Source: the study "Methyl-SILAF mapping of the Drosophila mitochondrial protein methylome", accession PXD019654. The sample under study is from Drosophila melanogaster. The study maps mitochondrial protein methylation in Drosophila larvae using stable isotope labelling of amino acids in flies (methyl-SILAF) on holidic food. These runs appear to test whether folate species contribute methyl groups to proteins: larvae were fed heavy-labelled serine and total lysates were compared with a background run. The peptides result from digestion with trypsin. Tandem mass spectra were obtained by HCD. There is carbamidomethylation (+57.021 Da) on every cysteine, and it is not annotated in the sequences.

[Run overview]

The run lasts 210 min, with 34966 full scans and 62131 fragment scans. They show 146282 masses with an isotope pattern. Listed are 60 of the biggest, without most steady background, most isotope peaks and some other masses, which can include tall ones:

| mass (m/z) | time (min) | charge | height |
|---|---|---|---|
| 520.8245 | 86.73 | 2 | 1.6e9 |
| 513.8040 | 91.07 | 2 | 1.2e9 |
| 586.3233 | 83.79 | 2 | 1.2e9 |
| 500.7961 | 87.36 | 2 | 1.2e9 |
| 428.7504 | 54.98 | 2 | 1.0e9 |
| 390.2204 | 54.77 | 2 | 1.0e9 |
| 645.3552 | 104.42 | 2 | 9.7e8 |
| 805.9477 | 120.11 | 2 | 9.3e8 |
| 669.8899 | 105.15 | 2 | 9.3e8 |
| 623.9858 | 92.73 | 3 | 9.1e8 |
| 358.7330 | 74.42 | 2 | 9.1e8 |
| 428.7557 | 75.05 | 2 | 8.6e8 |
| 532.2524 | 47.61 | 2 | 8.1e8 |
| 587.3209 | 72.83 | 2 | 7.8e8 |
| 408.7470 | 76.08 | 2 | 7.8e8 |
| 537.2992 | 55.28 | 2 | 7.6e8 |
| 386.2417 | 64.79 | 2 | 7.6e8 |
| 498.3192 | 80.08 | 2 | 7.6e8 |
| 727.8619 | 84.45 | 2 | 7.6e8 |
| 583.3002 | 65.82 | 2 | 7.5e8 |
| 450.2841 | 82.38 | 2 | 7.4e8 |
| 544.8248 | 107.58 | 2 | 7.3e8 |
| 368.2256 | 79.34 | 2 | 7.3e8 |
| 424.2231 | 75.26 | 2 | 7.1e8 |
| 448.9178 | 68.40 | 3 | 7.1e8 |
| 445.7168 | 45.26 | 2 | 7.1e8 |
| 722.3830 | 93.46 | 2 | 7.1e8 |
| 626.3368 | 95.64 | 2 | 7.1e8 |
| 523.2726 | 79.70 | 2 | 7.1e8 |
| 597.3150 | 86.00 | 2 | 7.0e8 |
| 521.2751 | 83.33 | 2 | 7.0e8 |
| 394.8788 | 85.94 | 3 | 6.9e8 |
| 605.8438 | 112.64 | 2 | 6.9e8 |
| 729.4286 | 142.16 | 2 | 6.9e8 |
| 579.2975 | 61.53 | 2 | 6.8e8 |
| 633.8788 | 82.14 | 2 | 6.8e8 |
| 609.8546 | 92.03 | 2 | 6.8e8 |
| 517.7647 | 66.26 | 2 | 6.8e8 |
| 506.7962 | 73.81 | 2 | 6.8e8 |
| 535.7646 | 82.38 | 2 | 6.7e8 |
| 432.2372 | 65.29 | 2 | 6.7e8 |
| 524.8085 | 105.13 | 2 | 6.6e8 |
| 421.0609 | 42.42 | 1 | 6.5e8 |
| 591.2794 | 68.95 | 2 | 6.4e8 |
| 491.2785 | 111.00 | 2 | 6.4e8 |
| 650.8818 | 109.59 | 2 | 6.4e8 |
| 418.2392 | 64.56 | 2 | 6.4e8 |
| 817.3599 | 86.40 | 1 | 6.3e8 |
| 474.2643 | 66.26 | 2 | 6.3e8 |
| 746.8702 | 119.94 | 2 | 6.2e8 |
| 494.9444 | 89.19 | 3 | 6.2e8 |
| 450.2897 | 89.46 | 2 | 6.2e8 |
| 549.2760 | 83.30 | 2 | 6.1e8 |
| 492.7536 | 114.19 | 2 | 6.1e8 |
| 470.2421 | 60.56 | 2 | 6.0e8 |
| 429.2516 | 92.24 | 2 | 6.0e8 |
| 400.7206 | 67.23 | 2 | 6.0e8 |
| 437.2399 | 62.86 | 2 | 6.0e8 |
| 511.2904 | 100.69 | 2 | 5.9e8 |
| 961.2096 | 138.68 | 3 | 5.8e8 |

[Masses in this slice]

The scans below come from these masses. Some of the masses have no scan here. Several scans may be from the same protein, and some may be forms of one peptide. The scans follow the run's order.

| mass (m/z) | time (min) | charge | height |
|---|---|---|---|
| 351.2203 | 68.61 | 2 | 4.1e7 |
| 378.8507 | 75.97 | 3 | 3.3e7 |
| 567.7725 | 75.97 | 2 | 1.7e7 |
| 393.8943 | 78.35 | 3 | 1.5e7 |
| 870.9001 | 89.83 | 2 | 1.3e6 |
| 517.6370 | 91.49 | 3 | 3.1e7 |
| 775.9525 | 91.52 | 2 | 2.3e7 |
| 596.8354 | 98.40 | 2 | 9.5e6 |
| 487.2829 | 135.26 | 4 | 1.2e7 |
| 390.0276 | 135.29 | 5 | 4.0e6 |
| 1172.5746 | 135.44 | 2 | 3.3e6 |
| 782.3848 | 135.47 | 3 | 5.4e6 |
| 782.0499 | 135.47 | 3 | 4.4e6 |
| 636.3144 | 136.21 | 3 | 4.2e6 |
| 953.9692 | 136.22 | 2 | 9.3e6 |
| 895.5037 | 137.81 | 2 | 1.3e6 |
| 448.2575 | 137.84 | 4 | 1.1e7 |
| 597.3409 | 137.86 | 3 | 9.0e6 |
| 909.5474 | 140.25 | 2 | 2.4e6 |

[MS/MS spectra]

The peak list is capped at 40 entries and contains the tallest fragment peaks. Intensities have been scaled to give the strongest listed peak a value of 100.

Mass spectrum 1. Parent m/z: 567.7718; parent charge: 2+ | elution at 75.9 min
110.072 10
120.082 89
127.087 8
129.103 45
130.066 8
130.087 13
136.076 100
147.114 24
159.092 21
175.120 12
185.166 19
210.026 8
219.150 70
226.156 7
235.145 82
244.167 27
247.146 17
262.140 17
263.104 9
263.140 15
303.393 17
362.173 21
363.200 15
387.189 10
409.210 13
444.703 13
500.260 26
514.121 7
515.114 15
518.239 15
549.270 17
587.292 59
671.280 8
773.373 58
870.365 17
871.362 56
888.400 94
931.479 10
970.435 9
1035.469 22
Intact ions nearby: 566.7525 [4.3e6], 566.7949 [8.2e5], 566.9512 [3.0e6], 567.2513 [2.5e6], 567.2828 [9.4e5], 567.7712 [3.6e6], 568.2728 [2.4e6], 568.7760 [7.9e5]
Peptide call: VFDWSHTSR [99%]
Source protein: ATPase family AAA domain-containing protein 3A homolog (bor, Q9VEX6)
Matched peaks:
y7 888.400
imm. F 120.082
a2 219.150
y5 587.292
y6 773.373
y4 500.260
y8 1035.469
b3 362.173
imm. W 159.092
b2 247.146
y3 363.200
y8²⁺ 518.239
y7²⁺ 444.703
y1 175.120
imm. H 110.072
y6²⁺ 387.189
int(FD) 263.104

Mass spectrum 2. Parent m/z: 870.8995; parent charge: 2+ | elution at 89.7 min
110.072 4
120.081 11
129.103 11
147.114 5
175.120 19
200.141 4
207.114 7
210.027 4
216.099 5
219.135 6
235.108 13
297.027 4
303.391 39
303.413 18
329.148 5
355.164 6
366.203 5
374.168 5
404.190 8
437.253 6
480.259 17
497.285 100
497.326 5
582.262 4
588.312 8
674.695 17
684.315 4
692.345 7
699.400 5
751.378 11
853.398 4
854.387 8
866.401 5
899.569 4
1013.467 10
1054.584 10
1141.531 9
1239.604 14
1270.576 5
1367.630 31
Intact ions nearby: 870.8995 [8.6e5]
Peptide call: ASNTPEQFDYAINDR [99%]
Source protein: ATPase family AAA domain-containing protein 3A homolog (bor, Q9VEX6)
Matched peaks:
y11 1367.630
y1 175.120
imm. F 120.081
y6 751.378
y8 1013.467
y9 1141.531
y5 588.312
y3 404.190
int(PEQ) 355.164
y7 866.401
b4 374.168
y10 1270.576
y11²⁺ 684.315

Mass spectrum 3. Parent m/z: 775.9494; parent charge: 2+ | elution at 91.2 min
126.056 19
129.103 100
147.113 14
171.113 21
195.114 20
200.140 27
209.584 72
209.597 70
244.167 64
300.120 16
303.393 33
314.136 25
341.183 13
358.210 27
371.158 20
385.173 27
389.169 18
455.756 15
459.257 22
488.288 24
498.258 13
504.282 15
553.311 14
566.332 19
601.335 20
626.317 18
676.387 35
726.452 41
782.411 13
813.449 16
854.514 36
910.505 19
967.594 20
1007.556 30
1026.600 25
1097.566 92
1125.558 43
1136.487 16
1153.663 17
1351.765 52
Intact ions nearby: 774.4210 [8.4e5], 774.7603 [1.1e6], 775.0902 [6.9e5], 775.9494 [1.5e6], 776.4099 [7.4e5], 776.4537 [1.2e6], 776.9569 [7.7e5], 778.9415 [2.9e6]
Peptide call: AKPTDALQGVVLNPK [99%]
Source protein: ATPase family AAA domain-containing protein 3A homolog (bor, Q9VEX6)
Matched peaks:
y1-H2O 129.103
y2 244.167
y13 1351.765
y7 726.452
y8 854.514
y13²⁺ 676.387
y3 358.210
int(PTDA) 385.173
b2 200.140
int(PTD) 314.136
y9 967.594
int(PTDALQ) 626.317
y11 1153.663
y1 147.113
y3-NH3 341.183
int(PTDAL) 498.258

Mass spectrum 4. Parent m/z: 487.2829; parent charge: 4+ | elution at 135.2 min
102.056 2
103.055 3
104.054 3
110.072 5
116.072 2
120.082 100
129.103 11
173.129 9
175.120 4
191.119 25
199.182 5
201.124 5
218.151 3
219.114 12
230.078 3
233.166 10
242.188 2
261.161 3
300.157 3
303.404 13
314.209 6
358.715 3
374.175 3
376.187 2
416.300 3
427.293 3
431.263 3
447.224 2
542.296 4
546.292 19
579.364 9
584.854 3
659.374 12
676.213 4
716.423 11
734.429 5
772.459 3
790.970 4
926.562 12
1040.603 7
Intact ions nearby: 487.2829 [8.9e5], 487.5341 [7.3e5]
Peptide call: FAFLDALKNPLHYLKR [99%]
Source protein: ATPase family AAA domain-containing protein 3A homolog (bor, Q9VEX6)
Matched peaks:
imm. F 120.082
a2 191.119
y7 926.562
b2 219.114
y5 716.423
int(FL-CO) 233.166
y4 579.364
y8 1040.603
y12²⁺ 734.429
imm. H 110.072
y1 175.120
y13²⁺ 790.970
y9²⁺ 584.854
int(FL) 261.161
y5²⁺ 358.715
y3 416.300
int(LDA) 300.157
int(FLD) 376.187
int(AFLD) 447.224
int(LK) 242.188

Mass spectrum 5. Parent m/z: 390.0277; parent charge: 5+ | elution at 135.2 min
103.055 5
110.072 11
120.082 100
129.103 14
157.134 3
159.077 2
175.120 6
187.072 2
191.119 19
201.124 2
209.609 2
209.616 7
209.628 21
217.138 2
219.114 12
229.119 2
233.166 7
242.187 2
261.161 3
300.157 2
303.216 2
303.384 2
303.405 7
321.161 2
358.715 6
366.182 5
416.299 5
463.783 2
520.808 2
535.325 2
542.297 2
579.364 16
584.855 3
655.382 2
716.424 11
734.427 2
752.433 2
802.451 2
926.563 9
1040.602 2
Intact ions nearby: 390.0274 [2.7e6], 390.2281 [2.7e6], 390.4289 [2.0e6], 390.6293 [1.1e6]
Same neutral mass as scan 4, in a different charge state and at about the same time. Recurring here: scan 4's y3, y4, y5, y5²⁺, y7, y8, y9²⁺ and y12²⁺.
Peptide call: FAFLDALKNPLHYLKR [99%]
Source protein: ATPase family AAA domain-containing protein 3A homolog (bor, Q9VEX6)
Matched peaks:
imm. F 120.082
a2 191.119
y4 579.364
b2 219.114
imm. H 110.072
y5 716.424
y7 926.563
int(FL-CO) 233.166
y1 175.120
y5²⁺ 358.715
b3 366.182
y3 416.299
y9²⁺ 584.855
int(FL) 261.161
int(DA-CO) 159.077
int(LD) 229.119
y8 1040.602
y7²⁺ 463.783
y8²⁺ 520.808
y2 303.216
int(LK) 242.187
int(LDA) 300.157
y12²⁺ 734.427
int(LD-CO) 201.124
int(DA) 187.072

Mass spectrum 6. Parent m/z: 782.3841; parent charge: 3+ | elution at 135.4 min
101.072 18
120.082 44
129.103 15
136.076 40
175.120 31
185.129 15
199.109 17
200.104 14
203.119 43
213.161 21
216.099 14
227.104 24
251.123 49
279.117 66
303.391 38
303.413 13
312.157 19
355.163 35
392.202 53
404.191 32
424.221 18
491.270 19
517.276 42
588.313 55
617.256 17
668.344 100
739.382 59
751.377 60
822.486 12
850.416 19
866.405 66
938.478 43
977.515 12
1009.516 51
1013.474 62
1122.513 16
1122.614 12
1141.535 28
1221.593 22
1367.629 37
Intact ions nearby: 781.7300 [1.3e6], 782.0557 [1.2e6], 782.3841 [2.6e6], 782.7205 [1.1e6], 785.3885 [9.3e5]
Peptide call: FMLVLASNTPEQFDYAINDR isolated at M+1 [98%]
Source protein: ATPase family AAA domain-containing protein 3A homolog (bor, Q9VEX6)
Matched peaks:
b2 279.117
y7 866.405
y8 1013.474
y6 751.377
y5 588.313
b3 392.202
a2 251.123
imm. F 120.082
y4 517.276
imm. Y 136.076
y11 1367.629
int(PEQ) 355.163
y3 404.191
y1 175.120
y9 1141.535
int(PE) 227.104
int(LV) 213.161
b4 491.270
imm. Q 101.072
int(TP) 199.109
int(PEQFD) 617.256
int(LA) 185.129
int(NT) 216.099
b9 977.515

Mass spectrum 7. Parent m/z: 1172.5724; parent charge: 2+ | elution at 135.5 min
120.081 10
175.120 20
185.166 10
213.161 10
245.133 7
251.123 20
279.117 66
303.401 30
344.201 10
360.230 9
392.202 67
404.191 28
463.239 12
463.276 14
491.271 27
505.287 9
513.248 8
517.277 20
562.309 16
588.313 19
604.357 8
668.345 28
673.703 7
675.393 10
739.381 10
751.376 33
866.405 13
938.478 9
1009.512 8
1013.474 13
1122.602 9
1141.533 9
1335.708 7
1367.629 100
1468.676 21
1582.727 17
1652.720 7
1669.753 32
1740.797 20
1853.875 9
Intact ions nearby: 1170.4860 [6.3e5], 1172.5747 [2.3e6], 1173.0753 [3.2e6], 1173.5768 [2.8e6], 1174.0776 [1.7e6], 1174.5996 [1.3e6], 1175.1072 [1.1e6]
Compared with scan 2, this peptide measures about 603.35 Da heavier. Shared peaks include that scan's y1, y3, y5, y6, y7, y8, y9 and y11.
Peptide call: FMLVLASNTPEQFDYAINDR [99%]
Source protein: ATPase family AAA domain-containing protein 3A homolog (bor, Q9VEX6)
Matched peaks:
y11 1367.629
b3 392.202
b2 279.117
y6 751.376
y14 1669.753
y3 404.191
b4 491.271
y12 1468.676
y4 517.277
y1 175.120
a2 251.123
y15 1740.797
y5 588.313
y13 1582.727
a4 463.276
y7 866.405
y8 1013.474
int(MLV) 344.201
int(LV) 213.161
int(LV-CO) 185.166
b6 675.393
imm. F 120.081
y9 1141.533
y16 1853.875
b5 604.357
int(ML) 245.133
y14-NH3 1652.720

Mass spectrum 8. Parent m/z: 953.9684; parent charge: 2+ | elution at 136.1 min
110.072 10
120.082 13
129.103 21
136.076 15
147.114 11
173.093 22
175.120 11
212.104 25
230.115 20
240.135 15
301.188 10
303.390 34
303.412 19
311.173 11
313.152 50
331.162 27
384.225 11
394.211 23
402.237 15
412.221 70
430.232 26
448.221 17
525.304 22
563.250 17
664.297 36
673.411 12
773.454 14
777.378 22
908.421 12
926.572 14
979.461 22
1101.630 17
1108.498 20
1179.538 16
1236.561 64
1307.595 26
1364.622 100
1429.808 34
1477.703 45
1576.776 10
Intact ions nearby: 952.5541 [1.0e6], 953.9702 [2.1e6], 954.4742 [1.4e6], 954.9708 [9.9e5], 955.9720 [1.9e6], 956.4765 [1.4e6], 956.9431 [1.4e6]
Peptide call: TAGTVIGAGAEAMLTDWDK [99%]
Source protein: ATPase family AAA domain-containing protein 3A homolog (bor, Q9VEX6)
Matched peaks:
y13 1364.622
b5-H2O 412.221
y11 1236.561
b4-H2O 313.152
y14 1477.703
y5 664.297
b4 331.162
y12 1307.595
b5 430.232
b3-H2O 212.104
b2 173.093
y8 979.461
y6 777.378
b6-H2O 525.304
y1-H2O 129.103
b3 230.115
y9 1108.498
y4 563.250
y3 448.221
y10 1179.538
a5 402.237
y7 908.421
y1 147.114
y15 1576.776

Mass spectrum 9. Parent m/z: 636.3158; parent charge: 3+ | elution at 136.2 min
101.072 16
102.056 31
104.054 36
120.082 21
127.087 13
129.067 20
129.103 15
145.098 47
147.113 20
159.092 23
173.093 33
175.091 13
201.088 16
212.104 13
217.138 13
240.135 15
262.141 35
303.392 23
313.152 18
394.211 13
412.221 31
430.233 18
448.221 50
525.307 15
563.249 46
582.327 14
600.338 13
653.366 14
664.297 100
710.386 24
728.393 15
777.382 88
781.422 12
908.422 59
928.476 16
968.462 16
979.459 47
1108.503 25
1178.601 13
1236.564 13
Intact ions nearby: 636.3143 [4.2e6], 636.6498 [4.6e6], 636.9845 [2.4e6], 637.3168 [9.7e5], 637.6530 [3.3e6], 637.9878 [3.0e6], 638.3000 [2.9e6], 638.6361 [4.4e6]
The same neutral mass as scan 8, at another charge and at about the same time. Recurring here: scan 8's y3, y4, y5, y6, y7, y8, y9 and y11.
Peptide call: TAGTVIGAGAEAMLTDWDK [99%]
Source protein: ATPase family AAA domain-containing protein 3A homolog (bor, Q9VEX6)
Matched peaks:
y5 664.297
y6 777.382
y7 908.422
y3 448.221
y8 979.459
a2 145.098
y4 563.249
imm. M 104.054
y2 262.141
b2 173.093
imm. E 102.056
b5-H2O 412.221
y9 1108.503
b9-H2O 710.386
imm. W 159.092
y1 147.113
int(AG) 129.067
b4-H2O 313.152
b5 430.233
int(AE) 201.088
b11 928.476
int(AG-CO) 101.072
b9 728.393
y1-H2O 129.103
b6-H2O 525.307
b7-H2O 582.327
b8-H2O 653.366
y11 1236.564
b7 600.338
b3-H2O 212.104
b10-H2O 781.422

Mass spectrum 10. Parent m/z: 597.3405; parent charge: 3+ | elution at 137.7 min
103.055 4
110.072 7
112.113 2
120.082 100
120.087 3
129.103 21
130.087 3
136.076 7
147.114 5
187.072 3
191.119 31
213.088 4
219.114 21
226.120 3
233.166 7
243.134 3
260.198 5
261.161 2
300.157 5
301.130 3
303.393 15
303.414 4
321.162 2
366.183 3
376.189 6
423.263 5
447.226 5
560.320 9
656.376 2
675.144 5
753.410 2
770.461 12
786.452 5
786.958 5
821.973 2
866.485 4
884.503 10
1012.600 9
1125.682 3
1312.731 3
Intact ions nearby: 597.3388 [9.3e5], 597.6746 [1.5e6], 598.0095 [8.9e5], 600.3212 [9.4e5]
Compared with scan 5, the neutral mass is about 156.10 Da lighter. Recurring here: scan 5's b2 and b3. Moved by the same mass: that scan's y2 to 147.114 (y1 here), y3 to 260.198 (y2 here), y4 to 423.263 (y3 here), y5 to 560.320 (y4 here), y7 to 770.461 (y6 here).
Peptide call: FAFLDALKNPLHYLK [99%]
Source protein: ATPase family AAA domain-containing protein 3A homolog (bor, Q9VEX6)
Matched peaks:
imm. F 120.082
a2 191.119
y1-H2O 129.103
b2 219.114
y6 770.461
y7 884.503
y4 560.320
y8 1012.600
imm. Y 136.076
int(FL-CO) 233.166
imm. H 110.072
int(FLD) 376.189
y13²⁺ M+1 786.958
y1 147.114
y3 423.263
int(AFLD) 447.226
y2 260.198
int(LDA) 300.157
y13²⁺ 786.452
y9 1125.682
y1-NH3 130.087
b3 366.183
int(HY) 301.130
int(DA) 187.072
y11²⁺ 656.376
int(FL) 261.161
y14²⁺ 821.973

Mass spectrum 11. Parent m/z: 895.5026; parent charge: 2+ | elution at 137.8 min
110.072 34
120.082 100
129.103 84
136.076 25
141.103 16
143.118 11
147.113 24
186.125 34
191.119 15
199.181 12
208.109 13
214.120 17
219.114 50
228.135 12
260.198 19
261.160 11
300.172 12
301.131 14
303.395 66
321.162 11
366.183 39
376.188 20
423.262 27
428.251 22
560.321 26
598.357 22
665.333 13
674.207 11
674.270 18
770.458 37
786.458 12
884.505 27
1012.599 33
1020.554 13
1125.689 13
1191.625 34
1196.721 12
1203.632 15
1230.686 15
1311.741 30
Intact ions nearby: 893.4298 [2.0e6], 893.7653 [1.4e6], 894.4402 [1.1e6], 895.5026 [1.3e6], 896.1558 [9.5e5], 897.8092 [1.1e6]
Same neutral mass as scan 10, in a different charge state and at about the same time. Recurring here: scan 10's y2, y3, y4, y6, y7, y8, y9 and y13²⁺.
Peptide call: FAFLDALKNPLHYLK [90%]
Source protein: ATPase family AAA domain-containing protein 3A homolog (bor, Q9VEX6)
Matched peaks:
imm. F 120.082
y1-H2O 129.103
b2 219.114
b3 366.183
y6 770.458
imm. H 110.072
y8 1012.599
y11 1311.741
y3 423.262
y7 884.505
y4 560.321
imm. Y 136.076
y1 147.113
int(DALK) 428.251
int(FLD) 376.188
y2 260.198
a2 191.119
b11 1230.686
int(HY) 301.131
y9 1125.689
b6 665.333
b9 1020.554
y13²⁺ 786.458
y10 1196.721
int(FL) 261.160

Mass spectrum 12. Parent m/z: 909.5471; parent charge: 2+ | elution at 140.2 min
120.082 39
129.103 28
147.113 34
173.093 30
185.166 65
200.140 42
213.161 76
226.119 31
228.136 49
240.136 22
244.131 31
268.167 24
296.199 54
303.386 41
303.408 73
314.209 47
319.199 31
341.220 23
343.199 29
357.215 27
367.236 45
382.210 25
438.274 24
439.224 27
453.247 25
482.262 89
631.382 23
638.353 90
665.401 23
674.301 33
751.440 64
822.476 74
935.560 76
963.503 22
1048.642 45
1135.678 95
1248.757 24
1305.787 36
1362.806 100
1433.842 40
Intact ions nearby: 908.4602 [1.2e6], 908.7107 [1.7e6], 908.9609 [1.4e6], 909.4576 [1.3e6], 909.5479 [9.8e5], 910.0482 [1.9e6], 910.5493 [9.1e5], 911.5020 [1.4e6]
Peptide call: VLTAAGGLSLLALGVYTAK [99%]
Source protein: ATPase family AAA domain-containing protein 3A homolog (bor, Q9VEX6)
Matched peaks:
y14 1362.806
y11 1135.678
y6 638.353
y4 482.262
y9 935.560
b2 213.161
y8 822.476
a2 185.166
y7 751.440
b3-H2O 296.199
int(GGL) 228.136
b3 314.209
b4-H2O 367.236
y10 1048.642
y2-H2O 200.140
y15 1433.842
y13 1305.787
y1 147.113
int(TAA-H2O) 226.119
int(TAA) 244.131
y3 319.199
int(TA) 173.093
y1-H2O 129.103
int(LTAA) 357.215
y12 1248.757
b5-H2O 438.274
int(ALGV) 341.220
b8-H2O 665.401

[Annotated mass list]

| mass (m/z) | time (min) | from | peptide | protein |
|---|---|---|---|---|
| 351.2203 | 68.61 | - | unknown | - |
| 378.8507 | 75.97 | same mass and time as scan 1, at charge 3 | VFDWSHTSR | bor |
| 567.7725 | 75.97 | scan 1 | VFDWSHTSR | bor |
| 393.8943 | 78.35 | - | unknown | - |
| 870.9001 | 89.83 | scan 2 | ASNTPEQFDYAINDR | bor |
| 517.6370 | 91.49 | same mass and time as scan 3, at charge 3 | AKPTDALQGVVLNPK | bor |
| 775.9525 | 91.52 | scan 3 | AKPTDALQGVVLNPK | bor |
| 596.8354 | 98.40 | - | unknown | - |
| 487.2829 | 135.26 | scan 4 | FAFLDALKNPLHYLKR | bor |
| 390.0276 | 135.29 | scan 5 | FAFLDALKNPLHYLKR | bor |
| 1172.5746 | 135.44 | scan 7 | FMLVLASNTPEQFDYAINDR | bor |
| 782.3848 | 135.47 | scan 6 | FMLVLASNTPEQFDYAINDR isolated at M+1 | bor |
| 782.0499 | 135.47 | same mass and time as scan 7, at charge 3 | FMLVLASNTPEQFDYAINDR | bor |
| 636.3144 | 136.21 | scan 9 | TAGTVIGAGAEAMLTDWDK | bor |
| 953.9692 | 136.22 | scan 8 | TAGTVIGAGAEAMLTDWDK | bor |
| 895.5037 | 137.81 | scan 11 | FAFLDALKNPLHYLK | bor |
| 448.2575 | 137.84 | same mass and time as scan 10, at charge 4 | FAFLDALKNPLHYLK | bor |
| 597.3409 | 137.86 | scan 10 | FAFLDALKNPLHYLK | bor |
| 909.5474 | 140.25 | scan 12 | VLTAAGGLSLLALGVYTAK | bor |

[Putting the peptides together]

- Scans 1, 2, 3, 4, 5, 6, 7, 8, 9, 10, 11 and 12: 8 peptides of ATPase family AAA domain-containing protein 3A homolog (bor, Q9VEX6). These scans cover residues 234-271, 297-312, 315-329, 401-409 and 453-472 of its 604 residues.